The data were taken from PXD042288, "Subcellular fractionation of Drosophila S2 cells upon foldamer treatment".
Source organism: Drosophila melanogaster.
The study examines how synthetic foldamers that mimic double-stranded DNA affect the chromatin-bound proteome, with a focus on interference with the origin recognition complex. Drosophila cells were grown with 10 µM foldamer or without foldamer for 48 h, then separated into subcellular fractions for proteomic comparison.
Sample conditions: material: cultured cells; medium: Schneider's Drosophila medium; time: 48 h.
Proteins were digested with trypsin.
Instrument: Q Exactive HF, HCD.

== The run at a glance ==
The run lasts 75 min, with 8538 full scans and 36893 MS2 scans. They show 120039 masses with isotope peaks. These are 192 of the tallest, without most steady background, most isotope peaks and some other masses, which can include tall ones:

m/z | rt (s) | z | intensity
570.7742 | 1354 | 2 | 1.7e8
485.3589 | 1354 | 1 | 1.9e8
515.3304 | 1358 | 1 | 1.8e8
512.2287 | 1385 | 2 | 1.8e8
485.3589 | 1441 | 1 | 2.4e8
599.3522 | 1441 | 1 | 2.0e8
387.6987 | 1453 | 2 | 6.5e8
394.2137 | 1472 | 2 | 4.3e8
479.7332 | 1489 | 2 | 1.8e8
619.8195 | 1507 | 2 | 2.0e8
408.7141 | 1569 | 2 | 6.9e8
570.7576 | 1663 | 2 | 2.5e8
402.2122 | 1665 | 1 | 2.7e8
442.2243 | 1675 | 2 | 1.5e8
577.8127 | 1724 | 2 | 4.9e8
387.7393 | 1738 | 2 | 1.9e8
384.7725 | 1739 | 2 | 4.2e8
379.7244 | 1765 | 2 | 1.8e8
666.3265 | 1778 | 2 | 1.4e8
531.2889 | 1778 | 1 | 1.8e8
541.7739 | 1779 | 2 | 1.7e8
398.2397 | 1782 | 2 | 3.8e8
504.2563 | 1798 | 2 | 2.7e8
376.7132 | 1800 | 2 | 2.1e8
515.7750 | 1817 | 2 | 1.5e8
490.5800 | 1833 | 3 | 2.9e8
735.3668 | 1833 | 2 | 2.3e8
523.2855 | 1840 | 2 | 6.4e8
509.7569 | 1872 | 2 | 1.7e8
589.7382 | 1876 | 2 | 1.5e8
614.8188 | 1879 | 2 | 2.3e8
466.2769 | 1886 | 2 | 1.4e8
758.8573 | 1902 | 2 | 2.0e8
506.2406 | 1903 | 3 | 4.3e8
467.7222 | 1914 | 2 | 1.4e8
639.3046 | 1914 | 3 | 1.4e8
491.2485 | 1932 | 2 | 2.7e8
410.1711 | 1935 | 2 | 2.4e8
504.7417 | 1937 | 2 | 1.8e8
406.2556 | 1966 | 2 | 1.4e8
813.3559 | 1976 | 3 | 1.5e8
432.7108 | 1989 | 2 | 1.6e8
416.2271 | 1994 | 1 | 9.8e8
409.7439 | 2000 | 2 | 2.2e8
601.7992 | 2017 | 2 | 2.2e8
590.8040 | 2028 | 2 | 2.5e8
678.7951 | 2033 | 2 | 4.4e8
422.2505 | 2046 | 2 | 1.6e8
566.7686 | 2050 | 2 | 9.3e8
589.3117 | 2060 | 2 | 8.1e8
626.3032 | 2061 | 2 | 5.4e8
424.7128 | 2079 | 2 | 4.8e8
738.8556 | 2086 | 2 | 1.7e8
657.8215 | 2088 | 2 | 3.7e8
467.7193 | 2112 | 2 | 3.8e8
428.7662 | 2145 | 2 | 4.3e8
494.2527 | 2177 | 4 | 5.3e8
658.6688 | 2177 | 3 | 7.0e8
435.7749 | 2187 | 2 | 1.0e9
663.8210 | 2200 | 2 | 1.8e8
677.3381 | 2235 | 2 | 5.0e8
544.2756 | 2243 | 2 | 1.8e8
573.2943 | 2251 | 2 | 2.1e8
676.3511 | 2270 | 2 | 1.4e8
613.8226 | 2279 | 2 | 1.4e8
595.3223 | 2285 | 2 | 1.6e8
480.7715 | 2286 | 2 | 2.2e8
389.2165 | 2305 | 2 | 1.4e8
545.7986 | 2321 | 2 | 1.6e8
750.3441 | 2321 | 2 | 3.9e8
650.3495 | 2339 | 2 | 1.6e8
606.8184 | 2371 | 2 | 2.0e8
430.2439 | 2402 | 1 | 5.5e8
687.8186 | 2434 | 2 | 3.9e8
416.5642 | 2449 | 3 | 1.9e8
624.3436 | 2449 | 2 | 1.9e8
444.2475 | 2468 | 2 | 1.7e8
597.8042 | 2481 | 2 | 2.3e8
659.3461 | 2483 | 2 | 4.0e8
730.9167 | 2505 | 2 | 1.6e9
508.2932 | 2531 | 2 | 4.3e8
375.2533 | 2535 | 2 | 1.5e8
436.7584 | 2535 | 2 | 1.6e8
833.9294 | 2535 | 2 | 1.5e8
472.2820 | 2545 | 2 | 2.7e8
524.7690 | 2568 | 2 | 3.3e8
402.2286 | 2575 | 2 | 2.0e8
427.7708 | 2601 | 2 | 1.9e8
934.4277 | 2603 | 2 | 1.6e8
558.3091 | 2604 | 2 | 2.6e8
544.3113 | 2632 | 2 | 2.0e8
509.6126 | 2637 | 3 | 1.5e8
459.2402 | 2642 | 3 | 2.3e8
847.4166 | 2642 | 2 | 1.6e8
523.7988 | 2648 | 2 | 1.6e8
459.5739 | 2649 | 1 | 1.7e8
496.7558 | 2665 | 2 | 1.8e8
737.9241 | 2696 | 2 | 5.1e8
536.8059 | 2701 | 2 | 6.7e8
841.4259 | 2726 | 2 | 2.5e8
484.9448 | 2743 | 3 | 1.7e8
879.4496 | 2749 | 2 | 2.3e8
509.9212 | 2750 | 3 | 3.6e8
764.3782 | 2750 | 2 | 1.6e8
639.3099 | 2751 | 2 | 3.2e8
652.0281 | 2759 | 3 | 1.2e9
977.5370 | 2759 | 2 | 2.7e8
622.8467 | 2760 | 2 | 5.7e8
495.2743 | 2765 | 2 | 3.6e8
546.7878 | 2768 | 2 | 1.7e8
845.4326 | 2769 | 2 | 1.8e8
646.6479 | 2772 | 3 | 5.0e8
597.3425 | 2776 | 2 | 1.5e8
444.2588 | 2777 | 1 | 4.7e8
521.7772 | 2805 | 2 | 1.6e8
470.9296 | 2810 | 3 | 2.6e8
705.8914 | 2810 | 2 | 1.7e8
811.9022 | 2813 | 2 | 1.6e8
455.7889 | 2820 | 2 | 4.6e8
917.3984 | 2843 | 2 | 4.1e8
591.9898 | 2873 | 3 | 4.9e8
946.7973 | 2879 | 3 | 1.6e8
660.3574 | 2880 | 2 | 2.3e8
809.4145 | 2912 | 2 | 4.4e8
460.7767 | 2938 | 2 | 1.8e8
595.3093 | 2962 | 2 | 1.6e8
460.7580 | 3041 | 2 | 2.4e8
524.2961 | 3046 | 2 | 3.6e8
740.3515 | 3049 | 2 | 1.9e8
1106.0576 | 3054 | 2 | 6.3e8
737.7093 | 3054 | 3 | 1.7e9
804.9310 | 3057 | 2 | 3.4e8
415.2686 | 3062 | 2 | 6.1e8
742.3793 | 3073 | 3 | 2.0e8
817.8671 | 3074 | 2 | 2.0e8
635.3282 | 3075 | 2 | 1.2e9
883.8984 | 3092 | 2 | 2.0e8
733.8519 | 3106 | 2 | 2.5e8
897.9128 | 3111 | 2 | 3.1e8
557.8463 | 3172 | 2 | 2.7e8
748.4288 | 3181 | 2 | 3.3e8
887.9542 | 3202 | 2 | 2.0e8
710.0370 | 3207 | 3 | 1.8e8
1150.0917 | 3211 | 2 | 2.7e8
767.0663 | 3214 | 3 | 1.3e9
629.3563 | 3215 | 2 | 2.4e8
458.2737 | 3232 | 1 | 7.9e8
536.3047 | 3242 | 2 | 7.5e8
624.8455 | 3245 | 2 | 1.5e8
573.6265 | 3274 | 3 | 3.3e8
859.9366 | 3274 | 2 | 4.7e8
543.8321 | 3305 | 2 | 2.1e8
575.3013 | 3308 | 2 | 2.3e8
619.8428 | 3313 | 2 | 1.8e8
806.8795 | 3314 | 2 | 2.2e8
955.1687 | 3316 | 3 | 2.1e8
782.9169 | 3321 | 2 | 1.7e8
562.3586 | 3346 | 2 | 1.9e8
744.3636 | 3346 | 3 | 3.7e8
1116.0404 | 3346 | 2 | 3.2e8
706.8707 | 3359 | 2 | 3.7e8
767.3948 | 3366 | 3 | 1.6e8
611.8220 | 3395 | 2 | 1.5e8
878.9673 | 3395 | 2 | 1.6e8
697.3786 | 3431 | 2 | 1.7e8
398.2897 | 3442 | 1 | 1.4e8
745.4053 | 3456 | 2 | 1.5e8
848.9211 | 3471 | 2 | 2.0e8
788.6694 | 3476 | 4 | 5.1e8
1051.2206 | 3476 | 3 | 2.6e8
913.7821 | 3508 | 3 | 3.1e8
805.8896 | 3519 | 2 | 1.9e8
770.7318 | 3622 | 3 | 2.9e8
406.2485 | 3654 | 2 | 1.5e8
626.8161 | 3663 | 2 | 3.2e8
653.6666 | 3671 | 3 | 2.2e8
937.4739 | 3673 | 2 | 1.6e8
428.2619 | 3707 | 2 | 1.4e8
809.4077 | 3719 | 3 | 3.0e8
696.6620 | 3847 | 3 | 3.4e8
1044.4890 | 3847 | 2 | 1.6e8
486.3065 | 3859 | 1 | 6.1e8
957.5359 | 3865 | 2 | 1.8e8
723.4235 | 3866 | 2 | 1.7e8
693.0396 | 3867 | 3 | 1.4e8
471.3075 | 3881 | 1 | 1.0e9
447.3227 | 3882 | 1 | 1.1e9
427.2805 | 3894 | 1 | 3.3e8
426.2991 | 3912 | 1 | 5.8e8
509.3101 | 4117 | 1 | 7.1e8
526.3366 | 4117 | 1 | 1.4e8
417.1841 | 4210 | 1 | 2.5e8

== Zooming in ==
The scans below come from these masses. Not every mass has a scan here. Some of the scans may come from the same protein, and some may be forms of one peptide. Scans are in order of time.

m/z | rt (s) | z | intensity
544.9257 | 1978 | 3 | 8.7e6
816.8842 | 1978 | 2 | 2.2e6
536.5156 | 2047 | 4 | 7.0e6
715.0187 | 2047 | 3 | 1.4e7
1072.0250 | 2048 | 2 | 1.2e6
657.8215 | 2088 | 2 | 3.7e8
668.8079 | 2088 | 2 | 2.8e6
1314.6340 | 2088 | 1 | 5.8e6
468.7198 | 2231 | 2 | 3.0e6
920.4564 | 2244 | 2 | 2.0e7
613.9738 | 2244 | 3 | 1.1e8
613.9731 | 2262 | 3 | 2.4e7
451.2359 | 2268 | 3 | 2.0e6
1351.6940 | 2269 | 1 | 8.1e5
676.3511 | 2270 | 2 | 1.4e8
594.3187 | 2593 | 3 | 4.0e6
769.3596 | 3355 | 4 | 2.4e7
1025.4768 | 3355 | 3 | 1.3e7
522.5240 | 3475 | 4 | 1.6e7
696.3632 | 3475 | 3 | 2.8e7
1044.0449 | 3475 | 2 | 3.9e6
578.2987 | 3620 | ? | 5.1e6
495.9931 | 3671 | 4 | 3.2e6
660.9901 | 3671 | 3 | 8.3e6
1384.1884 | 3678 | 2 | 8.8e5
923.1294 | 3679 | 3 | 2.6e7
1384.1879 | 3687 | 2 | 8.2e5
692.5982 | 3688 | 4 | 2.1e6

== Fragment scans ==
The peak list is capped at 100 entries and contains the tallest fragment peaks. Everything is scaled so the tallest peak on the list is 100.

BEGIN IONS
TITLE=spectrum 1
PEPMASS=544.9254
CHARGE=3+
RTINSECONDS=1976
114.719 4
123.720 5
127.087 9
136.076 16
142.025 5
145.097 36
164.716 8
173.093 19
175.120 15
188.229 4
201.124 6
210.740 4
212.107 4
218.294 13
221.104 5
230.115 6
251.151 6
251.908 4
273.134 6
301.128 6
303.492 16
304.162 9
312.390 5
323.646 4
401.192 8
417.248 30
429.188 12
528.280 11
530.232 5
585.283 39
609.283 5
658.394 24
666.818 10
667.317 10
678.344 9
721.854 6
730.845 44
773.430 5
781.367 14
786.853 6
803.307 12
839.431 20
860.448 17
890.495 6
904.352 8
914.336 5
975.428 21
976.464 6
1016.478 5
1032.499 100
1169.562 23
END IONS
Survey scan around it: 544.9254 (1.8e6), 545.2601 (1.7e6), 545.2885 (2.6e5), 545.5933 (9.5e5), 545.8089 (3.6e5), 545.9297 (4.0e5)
Possible identities:
- ATGAYHGDSDLQLER: 99%
Protein: Tubulin beta-1 chain (betaTub56D, Q24560)
Fragment ions: 136.08 [imm(Y)] | 145.10 [a2] | 173.09 [b2] | 175.12 [y1] | 212.11 [b3-H2O] | 230.12 [b3] | 304.16 [y2] | 417.25 [y3] | 429.19 [int GAYH] | 528.28 [y4-NH3] | 585.28 [y10^2] | 658.39 [y5] | 666.82 [y11^2] | 667.32 [y11^2+i] | 730.85 [y13^2] | 773.43 [y6] | 781.37 [y14^2] | 860.45 [y7] | 1032.50 [y9] | 1169.56 [y10]

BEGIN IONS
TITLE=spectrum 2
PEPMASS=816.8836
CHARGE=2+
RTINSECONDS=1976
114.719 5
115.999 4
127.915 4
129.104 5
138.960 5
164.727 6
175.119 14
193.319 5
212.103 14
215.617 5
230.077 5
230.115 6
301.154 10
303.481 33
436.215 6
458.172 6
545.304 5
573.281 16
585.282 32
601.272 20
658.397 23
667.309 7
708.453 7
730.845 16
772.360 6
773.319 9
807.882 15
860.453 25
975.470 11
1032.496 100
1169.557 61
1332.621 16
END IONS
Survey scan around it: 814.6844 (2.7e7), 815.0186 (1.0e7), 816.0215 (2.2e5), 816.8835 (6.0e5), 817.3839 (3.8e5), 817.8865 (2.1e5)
The same neutral mass as scan 1, in a different charge state and at about the same time. Recurring here: scan 1's b3, y1, y5, y7, y9, y10, y10^2 and y13^2.
Possible identities:
- ATGAYHGDSDLQLER: 99%
Protein: Tubulin beta-1 chain (betaTub56D, Q24560)
Fragment ions: 175.12 [y1] | 212.10 [b3-H2O] | 230.12 [b3] | 301.15 [b4] | 545.30 [y4] | 573.28 [a6] | 585.28 [y10^2] | 601.27 [b6] | 658.40 [y5] | 730.85 [y13^2] | 772.36 [y14-H2O^2] | 773.32 [b8] | 807.88 [parent-H2O^2] | 860.45 [y7] | 975.47 [y8] | 1032.50 [y9] | 1169.56 [y10] | 1332.62 [y11]

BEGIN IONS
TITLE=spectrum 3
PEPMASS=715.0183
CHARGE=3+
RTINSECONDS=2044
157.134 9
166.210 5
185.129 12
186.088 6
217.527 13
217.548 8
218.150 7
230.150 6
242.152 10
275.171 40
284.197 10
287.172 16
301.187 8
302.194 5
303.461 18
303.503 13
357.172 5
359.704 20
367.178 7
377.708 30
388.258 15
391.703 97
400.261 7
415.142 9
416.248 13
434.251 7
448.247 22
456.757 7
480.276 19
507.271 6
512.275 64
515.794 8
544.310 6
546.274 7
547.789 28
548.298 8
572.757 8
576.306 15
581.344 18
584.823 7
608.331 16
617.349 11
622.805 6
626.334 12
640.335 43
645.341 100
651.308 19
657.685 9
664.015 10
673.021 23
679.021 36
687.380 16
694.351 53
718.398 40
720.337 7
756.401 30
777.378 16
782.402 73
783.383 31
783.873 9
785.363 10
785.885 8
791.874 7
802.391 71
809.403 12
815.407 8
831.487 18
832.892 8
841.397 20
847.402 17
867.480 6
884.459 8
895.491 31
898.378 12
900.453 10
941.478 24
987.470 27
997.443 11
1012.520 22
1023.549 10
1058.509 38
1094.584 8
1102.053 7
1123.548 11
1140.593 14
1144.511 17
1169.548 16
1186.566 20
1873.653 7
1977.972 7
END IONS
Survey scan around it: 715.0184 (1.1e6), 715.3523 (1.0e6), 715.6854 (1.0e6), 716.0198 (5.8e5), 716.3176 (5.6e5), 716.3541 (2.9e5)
Possible identities:
- M[+15.9949]REIVHLQAGQC[+58.0055]GNQIGSK: 90%
Protein: a variant or close relative of Tubulin beta-1 chain (betaTub56D, Q24560)
Fragment ions: 391.70 [b6^2] | 448.25 [b7^2] | 512.28 [b8^2] | 546.27 [b4] | 547.79 [b9^2] | 576.31 [b10^2] | 581.34 [b5-CH4SO] | 617.35 [a5] | 640.34 [b11^2] | 645.34 [b5] | 718.40 [b6-CH4SO] | 782.40 [b6] | 831.49 [b7-CH4SO] | 895.49 [b7] | 1023.55 [b8] | 1094.58 [b9]

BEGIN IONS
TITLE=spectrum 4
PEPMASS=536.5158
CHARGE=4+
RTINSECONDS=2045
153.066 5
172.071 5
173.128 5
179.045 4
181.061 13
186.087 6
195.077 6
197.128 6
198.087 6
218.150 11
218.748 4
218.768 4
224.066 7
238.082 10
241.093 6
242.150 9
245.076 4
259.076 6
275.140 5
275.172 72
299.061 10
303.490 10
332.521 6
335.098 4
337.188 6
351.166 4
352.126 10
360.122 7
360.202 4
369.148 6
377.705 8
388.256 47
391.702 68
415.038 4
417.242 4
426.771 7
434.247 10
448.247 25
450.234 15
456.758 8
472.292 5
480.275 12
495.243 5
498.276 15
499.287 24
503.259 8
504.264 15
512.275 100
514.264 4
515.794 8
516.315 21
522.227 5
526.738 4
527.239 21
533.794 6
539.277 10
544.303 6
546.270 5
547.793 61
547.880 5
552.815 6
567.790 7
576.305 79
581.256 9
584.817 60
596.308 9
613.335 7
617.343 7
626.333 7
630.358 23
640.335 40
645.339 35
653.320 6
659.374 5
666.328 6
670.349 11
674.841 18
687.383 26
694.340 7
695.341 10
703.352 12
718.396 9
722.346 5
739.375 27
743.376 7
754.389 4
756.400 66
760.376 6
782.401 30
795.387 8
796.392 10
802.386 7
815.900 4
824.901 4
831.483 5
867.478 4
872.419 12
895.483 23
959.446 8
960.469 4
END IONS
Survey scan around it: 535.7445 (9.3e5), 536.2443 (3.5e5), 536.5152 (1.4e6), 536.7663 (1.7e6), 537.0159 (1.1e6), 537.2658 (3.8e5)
Same neutral mass as scan 3, in a different charge state and at about the same time. Recurring here: that scan's b6, b6^2, b7, b7^2, b8^2, b9^2, b10^2 and b11^2.
Possible identities:
- M[+15.9949]REIVHLQAGQC[+58.0055]GNQIGSK: 90%
Protein: a variant or close relative of Tubulin beta-1 chain (betaTub56D, Q24560)
Fragment ions: 391.70 [b6^2] | 448.25 [b7^2] | 512.28 [b8^2] | 539.28 [b9-NH3^2] | 546.27 [b4] | 547.79 [b9^2] | 567.79 [b10-NH3^2] | 576.31 [b10^2] | 617.34 [a5] | 640.34 [b11^2] | 645.34 [b5] | 718.40 [b6-CH4SO] | 782.40 [b6] | 831.48 [b7-CH4SO] | 895.48 [b7]

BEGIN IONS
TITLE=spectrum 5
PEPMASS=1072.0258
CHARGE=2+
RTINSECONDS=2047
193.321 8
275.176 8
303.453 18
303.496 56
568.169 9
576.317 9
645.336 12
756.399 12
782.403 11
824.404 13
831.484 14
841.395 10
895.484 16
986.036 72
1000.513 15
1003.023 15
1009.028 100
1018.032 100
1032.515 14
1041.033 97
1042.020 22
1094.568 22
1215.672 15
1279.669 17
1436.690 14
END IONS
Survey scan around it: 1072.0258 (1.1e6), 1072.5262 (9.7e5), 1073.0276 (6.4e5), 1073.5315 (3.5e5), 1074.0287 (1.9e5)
Same neutral mass as scan 4, in a different charge state and at about the same time. Recurring here: that scan's b5, b6 and b7.
Possible identities:
- M[+15.9949]REIVHLQAGQC[+58.0055]GNQIGSK: 90%
Protein: a variant or close relative of Tubulin beta-1 chain (betaTub56D, Q24560)
Fragment ions: 645.34 [b5] | 782.40 [b6] | 831.48 [b7-CH4SO] | 895.48 [b7] | 1094.57 [b9] | 1279.67 [b11]

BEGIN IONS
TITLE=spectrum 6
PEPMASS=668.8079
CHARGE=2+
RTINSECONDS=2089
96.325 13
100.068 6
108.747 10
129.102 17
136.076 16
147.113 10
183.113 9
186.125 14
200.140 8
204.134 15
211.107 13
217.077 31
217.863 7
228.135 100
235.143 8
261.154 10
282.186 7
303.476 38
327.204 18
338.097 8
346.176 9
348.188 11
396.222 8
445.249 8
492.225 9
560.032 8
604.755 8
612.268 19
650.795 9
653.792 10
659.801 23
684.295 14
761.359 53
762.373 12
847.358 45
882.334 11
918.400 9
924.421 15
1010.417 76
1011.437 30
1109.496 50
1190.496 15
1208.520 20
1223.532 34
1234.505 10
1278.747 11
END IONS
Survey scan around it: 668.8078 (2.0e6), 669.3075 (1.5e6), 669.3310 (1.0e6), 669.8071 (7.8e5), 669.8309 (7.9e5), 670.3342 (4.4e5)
Possible identities:
- INVYYNEASGGK with a sodium ion in place of a proton (+21.982 Da); the site is not settled: 90%
Protein: Tubulin beta-1 chain (betaTub56D, Q24560)
Fragment ions: 129.10 [y1-H2O] | 136.08 [imm(Y)] | 147.11 [y1] | 186.13 [y2-H2O] | 200.14 [a2] | 204.13 [y2] | 211.11 [b2-NH3] | 228.14 [b2] | 261.15 [y3] | 327.20 [b3] | 348.19 [y4] | 612.27 [y11^2] | 659.80 [parent-H2O^2] | 684.30 [y7] | 847.36 [y8] | 918.40 [b7] | 1010.42 [y9] | 1109.50 [y10] | 1190.50 [b11] | 1223.53 [y11]

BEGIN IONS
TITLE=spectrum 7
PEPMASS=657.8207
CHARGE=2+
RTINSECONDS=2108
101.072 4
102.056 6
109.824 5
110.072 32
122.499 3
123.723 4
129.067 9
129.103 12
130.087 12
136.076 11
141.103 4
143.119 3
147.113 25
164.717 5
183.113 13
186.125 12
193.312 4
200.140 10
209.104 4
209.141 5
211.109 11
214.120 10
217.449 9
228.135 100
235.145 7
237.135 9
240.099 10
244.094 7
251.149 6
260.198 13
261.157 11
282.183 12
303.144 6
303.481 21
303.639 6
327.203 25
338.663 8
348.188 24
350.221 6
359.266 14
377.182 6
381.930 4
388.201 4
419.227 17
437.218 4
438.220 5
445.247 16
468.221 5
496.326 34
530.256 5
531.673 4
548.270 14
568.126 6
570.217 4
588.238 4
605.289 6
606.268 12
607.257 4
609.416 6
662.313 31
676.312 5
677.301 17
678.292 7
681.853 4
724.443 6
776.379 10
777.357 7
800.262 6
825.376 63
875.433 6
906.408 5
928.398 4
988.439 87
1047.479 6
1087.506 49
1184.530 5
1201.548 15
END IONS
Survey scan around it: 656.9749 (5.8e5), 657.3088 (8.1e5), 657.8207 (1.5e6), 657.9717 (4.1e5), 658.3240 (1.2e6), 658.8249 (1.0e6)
Compared with scan 6, the neutral mass is about 21.97 Da lighter. Recurring here: that scan's b2, b3, y1, y3 and y4. Moved by the same mass: scan 6's y7 to 662.31, y8 to 825.38, y9 to 988.44, y10 to 1087.51, y11 to 1201.55.
Possible identities:
- INVYYNEASGGK: 99%
Protein: Tubulin beta-1 chain (betaTub56D, Q24560)
Fragment ions: 102.06 [imm(E)] | 129.10 [y1-H2O] | 130.09 [y1-NH3] | 136.08 [imm(Y)] | 147.11 [y1] | 186.13 [y2-H2O] | 200.14 [a2] | 211.11 [b2-NH3] | 214.12 [int NV] | 228.14 [b2] | 244.09 [int NE] | 261.16 [y3] | 327.20 [b3] | 348.19 [y4] | 377.18 [int NVY] | 419.23 [y5] | 530.26 [y6-H2O] | 548.27 [y6] | 570.22 [int YYNE] | 662.31 [y7] | 825.38 [y8] | 988.44 [y9] | 1087.51 [y10] | 1184.53 [y11-NH3] | 1201.55 [y11]

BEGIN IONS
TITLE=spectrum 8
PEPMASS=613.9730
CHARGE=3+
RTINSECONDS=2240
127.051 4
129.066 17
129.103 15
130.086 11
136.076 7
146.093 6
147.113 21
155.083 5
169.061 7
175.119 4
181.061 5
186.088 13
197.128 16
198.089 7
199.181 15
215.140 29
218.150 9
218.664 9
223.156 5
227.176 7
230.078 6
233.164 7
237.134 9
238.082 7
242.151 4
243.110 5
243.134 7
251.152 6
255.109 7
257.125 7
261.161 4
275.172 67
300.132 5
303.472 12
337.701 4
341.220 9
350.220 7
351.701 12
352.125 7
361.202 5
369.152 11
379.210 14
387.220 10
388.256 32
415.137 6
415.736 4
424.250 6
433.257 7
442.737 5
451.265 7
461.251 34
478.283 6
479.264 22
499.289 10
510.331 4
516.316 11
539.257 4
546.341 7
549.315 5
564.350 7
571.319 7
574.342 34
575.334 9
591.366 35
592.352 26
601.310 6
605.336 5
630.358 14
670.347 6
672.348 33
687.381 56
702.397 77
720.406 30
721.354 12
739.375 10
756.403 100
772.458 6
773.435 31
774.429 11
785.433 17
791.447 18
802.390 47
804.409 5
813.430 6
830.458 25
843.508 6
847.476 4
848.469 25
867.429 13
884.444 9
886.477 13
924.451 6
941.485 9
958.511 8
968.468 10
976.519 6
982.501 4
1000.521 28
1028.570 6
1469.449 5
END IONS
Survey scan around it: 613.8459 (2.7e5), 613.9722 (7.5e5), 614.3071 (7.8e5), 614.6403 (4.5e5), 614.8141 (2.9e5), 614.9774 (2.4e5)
Relative to scan 3, the neutral mass is about 303.14 Da lighter. Shifted by that mass: that scan's b4 to 243.13 (b2 here), b6 to 479.26 (b4 here), b7 to 592.35 (b5 here), b8 to 720.41 (b6 here), b9 to 791.45 (b7 here).
Possible identities:
- EIVHLQAGQC[+58.0055]GNQIGSK: 90%
Protein: a variant or close relative of Tubulin beta-1 chain (betaTub56D, Q24560)
Fragment ions: 129.10 [y1-H2O] | 130.09 [y1-NH3] | 147.11 [y1] | 215.14 [a2] | 243.13 [b2] | 257.13 [int QAG] | 300.13 [int GNQ] | 350.22 [int IVH] | 351.70 [b6-H2O^2] | 379.21 [int HLQ] | 387.22 [y4-NH3] | 415.74 [b8-H2O^2] | 461.25 [b4-H2O] | 478.28 [int VHLQ] | 479.26 [b4] | 564.35 [a5] | 574.34 [b5-H2O] | 592.35 [b5] | 702.40 [b6-H2O] | 720.41 [b6] | 773.44 [b7-H2O] | 774.43 [b7-NH3] | 791.45 [b7] | 830.46 [b8-H2O] | 848.47 [b8] | 958.51 [b9-H2O] | 976.52 [b9]

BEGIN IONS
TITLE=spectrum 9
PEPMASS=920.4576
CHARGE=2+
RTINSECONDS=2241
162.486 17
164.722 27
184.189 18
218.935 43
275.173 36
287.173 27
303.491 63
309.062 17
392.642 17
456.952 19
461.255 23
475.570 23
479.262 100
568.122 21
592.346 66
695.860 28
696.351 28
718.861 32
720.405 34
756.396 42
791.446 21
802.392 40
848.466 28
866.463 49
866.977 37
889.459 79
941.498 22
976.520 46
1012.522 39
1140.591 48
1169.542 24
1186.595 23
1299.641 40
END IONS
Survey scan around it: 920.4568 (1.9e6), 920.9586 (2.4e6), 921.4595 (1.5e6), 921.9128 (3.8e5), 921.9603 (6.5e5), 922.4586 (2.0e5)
The same neutral mass as scan 8, in a different charge state and at about the same time. Shared peaks include that scan's b4, b5, b6, b7, b8 and b9.
Possible identities:
- EIVHLQAGQC[+58.0055]GNQIGSK: 90%
Protein: a variant or close relative of Tubulin beta-1 chain (betaTub56D, Q24560)
Fragment ions: 461.26 [b4-H2O] | 479.26 [b4] | 592.35 [b5] | 720.41 [b6] | 791.45 [b7] | 848.47 [b8] | 976.52 [b9]

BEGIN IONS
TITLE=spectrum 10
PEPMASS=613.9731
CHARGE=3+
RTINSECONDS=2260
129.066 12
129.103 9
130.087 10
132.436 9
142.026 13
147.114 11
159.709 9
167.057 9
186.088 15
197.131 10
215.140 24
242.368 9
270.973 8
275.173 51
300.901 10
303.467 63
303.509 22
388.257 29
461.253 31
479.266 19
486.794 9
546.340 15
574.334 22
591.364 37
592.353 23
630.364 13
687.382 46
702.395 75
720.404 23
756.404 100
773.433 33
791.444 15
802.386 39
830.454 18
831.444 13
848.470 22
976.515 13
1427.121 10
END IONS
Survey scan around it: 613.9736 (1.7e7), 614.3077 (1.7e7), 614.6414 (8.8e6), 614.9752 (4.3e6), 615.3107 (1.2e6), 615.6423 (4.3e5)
The same precursor as scan 8 and at about the same time. The peaks in common include scan 8's b4, b5, b6, b7, b8, b9 and y1.
Possible identities:
- EIVHLQAGQC[+58.0055]GNQIGSK: 90%
Protein: a variant or close relative of Tubulin beta-1 chain (betaTub56D, Q24560)
Fragment ions: 129.10 [y1-H2O] | 130.09 [y1-NH3] | 147.11 [y1] | 215.14 [a2] | 461.25 [b4-H2O] | 479.27 [b4] | 574.33 [b5-H2O] | 592.35 [b5] | 702.40 [b6-H2O] | 720.40 [b6] | 773.43 [b7-H2O] | 791.44 [b7] | 830.45 [b8-H2O] | 831.44 [b8-NH3] | 848.47 [b8] | 976.52 [b9]

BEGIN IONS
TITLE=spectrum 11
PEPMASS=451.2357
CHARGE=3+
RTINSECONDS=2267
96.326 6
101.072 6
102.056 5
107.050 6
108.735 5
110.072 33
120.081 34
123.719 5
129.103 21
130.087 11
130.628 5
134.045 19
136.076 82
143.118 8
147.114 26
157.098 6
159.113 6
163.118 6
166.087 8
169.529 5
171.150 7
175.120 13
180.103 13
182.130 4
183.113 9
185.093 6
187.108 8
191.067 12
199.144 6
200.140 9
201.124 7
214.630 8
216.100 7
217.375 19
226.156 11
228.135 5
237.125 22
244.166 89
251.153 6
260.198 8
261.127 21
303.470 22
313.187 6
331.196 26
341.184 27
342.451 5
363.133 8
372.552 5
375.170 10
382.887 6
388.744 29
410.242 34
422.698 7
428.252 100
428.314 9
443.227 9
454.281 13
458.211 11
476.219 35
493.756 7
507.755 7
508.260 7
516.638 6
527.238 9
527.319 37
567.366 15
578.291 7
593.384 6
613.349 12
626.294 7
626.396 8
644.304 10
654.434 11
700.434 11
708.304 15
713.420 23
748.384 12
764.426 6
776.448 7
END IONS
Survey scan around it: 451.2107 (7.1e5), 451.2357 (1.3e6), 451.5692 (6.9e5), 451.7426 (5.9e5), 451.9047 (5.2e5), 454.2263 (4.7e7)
Possible identities:
- IM[Oxidation]NTYSVVPSPK: 99%
Protein: Tubulin beta-1 chain (betaTub56D, Q24560) (or a close relative)
Fragment ions: 129.10 [y1-H2O] | 130.09 [y1-NH3] | 136.08 [imm(Y)] | 147.11 [y1] | 157.10 [y3-H2O^2] | 159.11 [int SV-CO] | 171.15 [int VV-CO] | 185.09 [int PS] | 187.11 [int SV] | 199.14 [int VV] | 214.63 [y4^2] | 216.10 [int NT] | 226.16 [y2-H2O] | 244.17 [y2] | 261.13 [b2] | 313.19 [y3-H2O] | 331.20 [y3] | 363.13 [int M[Oxidation]NT] | 375.17 [b3] | 410.24 [y4-H2O] | 428.25 [y4] | 458.21 [b4-H2O] | 476.22 [b4] | 527.32 [y5] | 708.30 [b6-H2O] | 713.42 [y7]

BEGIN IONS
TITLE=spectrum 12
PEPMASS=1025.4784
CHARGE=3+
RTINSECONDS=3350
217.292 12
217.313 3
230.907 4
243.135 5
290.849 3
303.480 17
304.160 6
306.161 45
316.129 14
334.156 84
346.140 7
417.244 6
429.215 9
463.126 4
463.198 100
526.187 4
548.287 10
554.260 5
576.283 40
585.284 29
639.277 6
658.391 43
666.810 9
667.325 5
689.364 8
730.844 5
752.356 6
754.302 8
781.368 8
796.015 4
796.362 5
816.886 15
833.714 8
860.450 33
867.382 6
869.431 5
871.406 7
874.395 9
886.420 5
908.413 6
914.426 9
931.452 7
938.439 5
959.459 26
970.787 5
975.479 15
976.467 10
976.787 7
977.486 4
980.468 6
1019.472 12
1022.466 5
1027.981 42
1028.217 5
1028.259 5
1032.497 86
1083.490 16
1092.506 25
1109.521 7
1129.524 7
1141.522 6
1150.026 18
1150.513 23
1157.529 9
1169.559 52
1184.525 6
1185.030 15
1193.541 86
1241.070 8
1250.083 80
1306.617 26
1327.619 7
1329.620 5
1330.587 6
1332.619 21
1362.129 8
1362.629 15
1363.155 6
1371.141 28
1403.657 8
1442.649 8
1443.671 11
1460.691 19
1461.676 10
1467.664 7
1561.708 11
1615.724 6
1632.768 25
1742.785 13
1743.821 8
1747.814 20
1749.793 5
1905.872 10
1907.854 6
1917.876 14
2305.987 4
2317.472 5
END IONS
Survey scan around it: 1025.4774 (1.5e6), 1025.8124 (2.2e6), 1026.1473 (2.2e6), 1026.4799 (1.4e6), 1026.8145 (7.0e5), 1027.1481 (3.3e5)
Compared with scan 1, this peptide measures about 1441.66 Da heavier. Recurring here: that scan's y5, y7, y9, y10, y10^2, y11^2, y13^2 and y14^2.
Possible identities:
- FWEIISDEHGIDATGAYHGDSDLQLER: 99%
Protein: Tubulin beta-1 chain (betaTub56D, Q24560)
Fragment ions: 243.14 [int EI] | 304.16 [y2] | 306.16 [a2] | 316.13 [int WE] | 334.16 [b2] | 417.24 [y3] | 429.22 [int WEI] | 463.20 [b3] | 548.29 [a4] | 576.28 [b4] | 585.28 [y10^2] | 658.39 [y5] | 666.81 [y11^2] | 689.36 [b5] | 730.84 [y13^2] | 781.37 [y14^2] | 816.89 [y15^2] | 860.45 [y7] | 874.40 [y16^2] | 914.43 [y25^3] | 959.46 [y18^2] | 975.48 [y8] | 1019.47 [parent-H2O^3] | 1027.98 [y19^2] | 1032.50 [y9] | 1083.49 [y20-H2O^2] | 1092.51 [y20^2] | 1141.52 [y21-NH3^2] | 1150.03 [y21^2] | 1157.53 [b9] | 1169.56 [y10] | 1184.53 [y22-H2O^2] | 1185.03 [y22-NH3^2] | 1193.54 [y22^2] | 1241.07 [y23-H2O^2] | 1250.08 [y23^2] | 1306.62 [y24^2] | 1327.62 [b11] | 1332.62 [y11] | 1362.13 [y25-H2O^2] | 1362.63 [y25-NH3^2] | 1371.14 [y25^2] | 1403.66 [y12] | 1442.65 [b12] | 1443.67 [y13-NH3] | 1460.69 [y13] | 1561.71 [y14] | 1615.72 [y15-NH3] | 1632.77 [y15] | 1742.79 [b16] | 1747.81 [y16] | 1905.87 [b17] | 1917.88 [y18]

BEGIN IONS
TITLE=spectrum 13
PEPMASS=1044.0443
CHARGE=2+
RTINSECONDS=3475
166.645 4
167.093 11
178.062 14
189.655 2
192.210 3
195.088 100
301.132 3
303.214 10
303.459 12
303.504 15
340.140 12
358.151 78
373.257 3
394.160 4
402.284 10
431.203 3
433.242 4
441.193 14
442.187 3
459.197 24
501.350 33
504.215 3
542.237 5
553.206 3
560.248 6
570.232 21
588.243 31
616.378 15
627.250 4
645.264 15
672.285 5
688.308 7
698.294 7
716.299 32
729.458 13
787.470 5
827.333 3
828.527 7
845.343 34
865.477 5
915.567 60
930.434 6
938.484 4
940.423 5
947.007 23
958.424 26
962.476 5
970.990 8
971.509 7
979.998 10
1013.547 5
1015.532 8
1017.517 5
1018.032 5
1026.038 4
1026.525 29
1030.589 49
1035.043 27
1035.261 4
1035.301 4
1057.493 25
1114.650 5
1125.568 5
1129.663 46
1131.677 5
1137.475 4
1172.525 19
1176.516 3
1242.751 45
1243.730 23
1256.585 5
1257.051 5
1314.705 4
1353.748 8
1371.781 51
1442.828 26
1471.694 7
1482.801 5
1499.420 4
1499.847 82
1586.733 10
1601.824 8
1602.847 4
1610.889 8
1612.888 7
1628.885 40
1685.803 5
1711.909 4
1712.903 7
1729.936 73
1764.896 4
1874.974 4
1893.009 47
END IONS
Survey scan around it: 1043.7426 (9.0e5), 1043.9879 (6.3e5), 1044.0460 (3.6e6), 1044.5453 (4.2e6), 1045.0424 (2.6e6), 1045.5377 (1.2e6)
Possible identities:
- GHYTEGAELVDSVLDVVRK: 99%
Protein: Tubulin beta-1 chain (betaTub56D, Q24560) (or a close relative)
Fragment ions: 167.09 [a2] | 195.09 [b2] | 301.13 [int HY] | 303.21 [y2] | 340.14 [b3-H2O] | 358.15 [b3] | 394.16 [int YTE] | 402.28 [y3] | 431.20 [a4] | 441.19 [b4-H2O] | 459.20 [b4] | 501.35 [y4] | 560.25 [a5] | 570.23 [b5-H2O] | 588.24 [b5] | 616.38 [y5] | 627.25 [b6-H2O] | 645.26 [b6] | 688.31 [a7] | 698.29 [b7-H2O] | 716.30 [b7] | 729.46 [y6] | 827.33 [b8-H2O] | 828.53 [y7] | 845.34 [b8] | 865.48 [y16^2] | 915.57 [y8] | 930.43 [a9] | 938.48 [y17-NH3^2] | 940.42 [b9-H2O] | 947.01 [y17^2] | 958.42 [b9] | 962.48 [b18-NH3^2] | 970.99 [b18^2] | 1015.53 [y18^2] | 1030.59 [y9] | 1035.04 [parent-H2O^2] | 1057.49 [b10] | 1129.66 [y10] | 1172.53 [b11] | 1242.75 [y11] | 1371.78 [y12] | 1442.83 [y13] | 1471.69 [b14] | 1482.80 [y14-NH3] | 1499.85 [y14] | 1586.73 [b15] | 1610.89 [y15-H2O] | 1628.89 [y15] | 1685.80 [b16] | 1711.91 [y16-H2O] | 1712.90 [y16-NH3] | 1729.94 [y16] | 1874.97 [y17-H2O] | 1893.01 [y17]

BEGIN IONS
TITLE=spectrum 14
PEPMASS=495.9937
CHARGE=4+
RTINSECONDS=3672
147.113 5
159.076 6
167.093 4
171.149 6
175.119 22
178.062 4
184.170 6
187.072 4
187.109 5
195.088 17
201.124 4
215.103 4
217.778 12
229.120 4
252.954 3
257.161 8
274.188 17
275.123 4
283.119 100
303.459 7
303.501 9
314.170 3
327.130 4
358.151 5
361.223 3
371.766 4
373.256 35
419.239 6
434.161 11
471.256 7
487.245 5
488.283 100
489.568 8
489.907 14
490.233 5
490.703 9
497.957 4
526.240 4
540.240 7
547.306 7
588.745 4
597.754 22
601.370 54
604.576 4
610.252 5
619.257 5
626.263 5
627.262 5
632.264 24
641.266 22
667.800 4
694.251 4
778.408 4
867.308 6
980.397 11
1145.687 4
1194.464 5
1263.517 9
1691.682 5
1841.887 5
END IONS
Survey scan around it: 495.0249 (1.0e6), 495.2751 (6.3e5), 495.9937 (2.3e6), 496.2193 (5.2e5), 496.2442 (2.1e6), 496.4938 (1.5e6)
Possible identities:
- GHYTEGAELVDSVLDVVR plus a sodium ion in place of a proton (+21.982 Da), site not determined: 90%
Protein: Tubulin beta-1 chain (betaTub56D, Q24560) (or a close relative)
Fragment ions: 167.09 [a2] | 175.12 [y1] | 187.11 [int SV] | 195.09 [b2] | 201.12 [int LD-CO] | 215.10 [int VD] | 229.12 [int LD] | 257.16 [y2-NH3] | 274.19 [y2] | 314.17 [int AEL] | 358.15 [b3] | 373.26 [y3] | 434.16 [b8^2] | 471.26 [y4-NH3] | 488.28 [y4] | 490.70 [b9^2] | 540.24 [b10^2] | 588.75 [b11-H2O^2] | 597.75 [b11^2] | 601.37 [y5] | 632.26 [b12-H2O^2] | 641.27 [b12^2] | 867.31 [b8] | 980.40 [b9] | 1263.52 [b12-H2O]

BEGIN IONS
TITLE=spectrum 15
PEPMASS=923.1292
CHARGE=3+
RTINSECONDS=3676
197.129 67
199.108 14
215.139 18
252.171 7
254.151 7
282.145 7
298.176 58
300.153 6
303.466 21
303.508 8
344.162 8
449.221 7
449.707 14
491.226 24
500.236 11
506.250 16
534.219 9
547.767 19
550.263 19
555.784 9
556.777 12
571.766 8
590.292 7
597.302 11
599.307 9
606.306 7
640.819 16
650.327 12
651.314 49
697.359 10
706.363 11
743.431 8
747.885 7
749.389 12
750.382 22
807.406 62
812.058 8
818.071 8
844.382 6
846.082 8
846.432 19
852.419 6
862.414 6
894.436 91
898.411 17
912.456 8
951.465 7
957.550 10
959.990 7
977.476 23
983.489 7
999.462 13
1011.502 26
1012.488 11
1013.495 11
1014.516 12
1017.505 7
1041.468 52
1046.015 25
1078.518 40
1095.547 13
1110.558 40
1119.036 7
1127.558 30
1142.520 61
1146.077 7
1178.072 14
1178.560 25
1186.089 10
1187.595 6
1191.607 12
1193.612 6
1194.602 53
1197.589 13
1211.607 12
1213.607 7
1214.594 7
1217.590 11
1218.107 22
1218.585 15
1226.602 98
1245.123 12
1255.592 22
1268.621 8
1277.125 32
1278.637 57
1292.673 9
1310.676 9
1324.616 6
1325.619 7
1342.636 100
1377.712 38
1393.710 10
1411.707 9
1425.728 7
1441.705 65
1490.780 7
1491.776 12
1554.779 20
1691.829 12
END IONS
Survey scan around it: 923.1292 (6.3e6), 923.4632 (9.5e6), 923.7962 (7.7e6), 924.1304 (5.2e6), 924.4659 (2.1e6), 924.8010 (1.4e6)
Possible identities:
- LTTPTYGDLNHLVSLTM[+15.9949]SGVTTC[+58.0055]LR: 90%
Protein: Tubulin beta-1 chain (betaTub56D, Q24560)
Fragment ions: 197.13 [b2-H2O] | 199.11 [int TP] | 215.14 [b2] | 298.18 [b3-H2O] | 449.22 [y3] | 534.22 [int PTYGD] | 550.26 [y4] | 571.77 [y10^2] | 651.31 [y5] | 747.89 [b14-H2O^2] | 750.38 [y6] | 807.41 [y7] | 818.07 [y22^3] | 846.43 [y15^2] | 894.44 [y8] | 951.47 [y17-NH3^2] | 959.99 [y17^2] | 977.48 [y9-CH4SO] | 1017.51 [y18^2] | 1041.47 [y9] | 1046.02 [y19^2] | 1078.52 [y10-CH4SO] | 1095.55 [y20-CH4SO^2] | 1119.04 [y20-NH3^2] | 1127.56 [y20^2] | 1142.52 [y10] | 1146.08 [y21-CH4SO^2] | 1178.07 [y21^2] | 1191.61 [y11-CH4SO] | 1194.60 [y22-CH4SO^2] | 1213.61 [b11] | 1217.59 [y22-H2O^2] | 1226.60 [y22^2] | 1245.12 [y23-CH4SO^2] | 1255.59 [y11] | 1268.62 [y23-NH3^2] | 1277.13 [y23^2] | 1278.64 [y12-CH4SO] | 1324.62 [y12-H2O] | 1325.62 [y12-NH3] | 1342.64 [y12] | 1377.71 [y13-CH4SO] | 1425.73 [b13] | 1441.71 [y13] | 1554.78 [y14] | 1691.83 [y15]

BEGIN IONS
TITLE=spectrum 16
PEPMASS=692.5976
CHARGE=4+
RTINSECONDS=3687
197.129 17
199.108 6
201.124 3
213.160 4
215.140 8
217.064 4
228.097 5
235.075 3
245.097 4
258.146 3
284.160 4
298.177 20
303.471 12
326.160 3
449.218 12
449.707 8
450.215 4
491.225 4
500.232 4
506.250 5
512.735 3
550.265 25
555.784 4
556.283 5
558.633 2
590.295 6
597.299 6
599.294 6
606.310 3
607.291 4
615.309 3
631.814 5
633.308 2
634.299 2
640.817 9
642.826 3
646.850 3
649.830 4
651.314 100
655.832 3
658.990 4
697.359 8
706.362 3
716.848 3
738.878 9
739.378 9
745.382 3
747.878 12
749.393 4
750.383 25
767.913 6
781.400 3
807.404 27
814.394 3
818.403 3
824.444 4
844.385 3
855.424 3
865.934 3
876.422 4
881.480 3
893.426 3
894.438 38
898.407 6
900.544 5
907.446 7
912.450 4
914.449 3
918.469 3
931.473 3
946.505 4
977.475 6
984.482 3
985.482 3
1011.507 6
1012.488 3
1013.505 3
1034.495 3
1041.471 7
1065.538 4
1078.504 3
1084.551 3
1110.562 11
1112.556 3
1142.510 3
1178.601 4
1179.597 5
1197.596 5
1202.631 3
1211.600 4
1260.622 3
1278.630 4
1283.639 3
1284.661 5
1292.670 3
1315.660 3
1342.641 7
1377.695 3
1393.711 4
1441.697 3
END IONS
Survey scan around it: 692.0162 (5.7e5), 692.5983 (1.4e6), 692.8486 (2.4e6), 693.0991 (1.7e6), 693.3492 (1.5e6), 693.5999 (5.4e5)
Same neutral mass as scan 15, in a different charge state and at about the same time. Shared peaks include that scan's y5, y6, y7, y8, y9, y10, y12 and y13.
Possible identities:
- LTTPTYGDLNHLVSLTM[+15.9949]SGVTTC[+58.0055]LR: 90%
Protein: Tubulin beta-1 chain (betaTub56D, Q24560)
Fragment ions: 197.13 [b2-H2O] | 199.11 [int TP] | 201.12 [int SL] | 213.16 [int LV] | 215.14 [b2] | 217.06 [int M[+15.9949]S-H2O] | 235.08 [int M[+15.9949]S] | 258.15 [int GVT] | 298.18 [b3-H2O] | 326.16 [y5^2] | 449.22 [y3] | 550.27 [y4] | 607.29 [b11^2] | 633.31 [y5-H2O] | 651.31 [y5] | 747.88 [b14-H2O^2] | 750.38 [y6] | 807.40 [y7] | 876.42 [y8-H2O] | 894.44 [y8] | 977.48 [y9-CH4SO] | 1041.47 [y9] | 1142.51 [y10] | 1278.63 [y12-CH4SO] | 1342.64 [y12] | 1441.70 [y13]

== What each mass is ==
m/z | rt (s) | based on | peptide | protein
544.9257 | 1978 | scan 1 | ATGAYHGDSDLQLER | betaTub56D
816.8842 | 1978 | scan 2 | ATGAYHGDSDLQLER | betaTub56D
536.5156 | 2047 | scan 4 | M[+15.9949]REIVHLQAGQC[+58.0055]GNQIGSK | a variant or close relative of betaTub56D
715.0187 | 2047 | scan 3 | M[+15.9949]REIVHLQAGQC[+58.0055]GNQIGSK | a variant or close relative of betaTub56D
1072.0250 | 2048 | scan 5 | M[+15.9949]REIVHLQAGQC[+58.0055]GNQIGSK | a variant or close relative of betaTub56D
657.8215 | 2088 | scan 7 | INVYYNEASGGK | betaTub56D
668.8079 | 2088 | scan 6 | INVYYNEASGGK + a sodium ion in place of a proton (+21.982 Da) (site open) | betaTub56D
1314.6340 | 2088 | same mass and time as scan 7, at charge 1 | INVYYNEASGGK | betaTub56D
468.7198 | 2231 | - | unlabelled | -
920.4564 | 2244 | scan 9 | EIVHLQAGQC[+58.0055]GNQIGSK | a variant or close relative of betaTub56D
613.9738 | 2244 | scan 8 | EIVHLQAGQC[+58.0055]GNQIGSK | a variant or close relative of betaTub56D
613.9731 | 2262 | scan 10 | EIVHLQAGQC[+58.0055]GNQIGSK | a variant or close relative of betaTub56D
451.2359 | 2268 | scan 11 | IM[Oxidation]NTYSVVPSPK | betaTub56D (or a close relative)
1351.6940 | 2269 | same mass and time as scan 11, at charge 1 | IM[Oxidation]NTYSVVPSPK | betaTub56D (or a close relative)
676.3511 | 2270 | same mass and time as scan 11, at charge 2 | IM[Oxidation]NTYSVVPSPK | betaTub56D (or a close relative)
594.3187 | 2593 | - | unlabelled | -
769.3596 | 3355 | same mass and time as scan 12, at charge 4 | FWEIISDEHGIDATGAYHGDSDLQLER | betaTub56D
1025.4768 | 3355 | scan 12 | FWEIISDEHGIDATGAYHGDSDLQLER | betaTub56D
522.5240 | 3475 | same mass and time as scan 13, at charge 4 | GHYTEGAELVDSVLDVVRK | betaTub56D (or a close relative)
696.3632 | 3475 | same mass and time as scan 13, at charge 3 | GHYTEGAELVDSVLDVVRK | betaTub56D (or a close relative)
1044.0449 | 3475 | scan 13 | GHYTEGAELVDSVLDVVRK | betaTub56D (or a close relative)
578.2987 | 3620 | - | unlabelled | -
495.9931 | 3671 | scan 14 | GHYTEGAELVDSVLDVVR and a sodium ion in place of a proton (+21.982 Da), position not fixed by the fragments | betaTub56D (or a close relative)
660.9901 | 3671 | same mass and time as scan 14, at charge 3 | GHYTEGAELVDSVLDVVR with a sodium ion in place of a proton (+21.982 Da); the site is not settled | betaTub56D (or a close relative)
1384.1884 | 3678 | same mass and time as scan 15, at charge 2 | LTTPTYGDLNHLVSLTM[+15.9949]SGVTTC[+58.0055]LR | betaTub56D
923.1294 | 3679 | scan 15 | LTTPTYGDLNHLVSLTM[+15.9949]SGVTTC[+58.0055]LR | betaTub56D
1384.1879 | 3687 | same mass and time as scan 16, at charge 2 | LTTPTYGDLNHLVSLTM[+15.9949]SGVTTC[+58.0055]LR | betaTub56D
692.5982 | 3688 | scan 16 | LTTPTYGDLNHLVSLTM[+15.9949]SGVTTC[+58.0055]LR | betaTub56D

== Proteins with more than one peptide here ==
- Scans 1, 2, 3, 4, 5, 6, 7, 8, 9, 10, 11, 12, 13, 14, 15 and 16: 9 peptides of Tubulin beta-1 chain (betaTub56D, Q24560) or of its close relatives.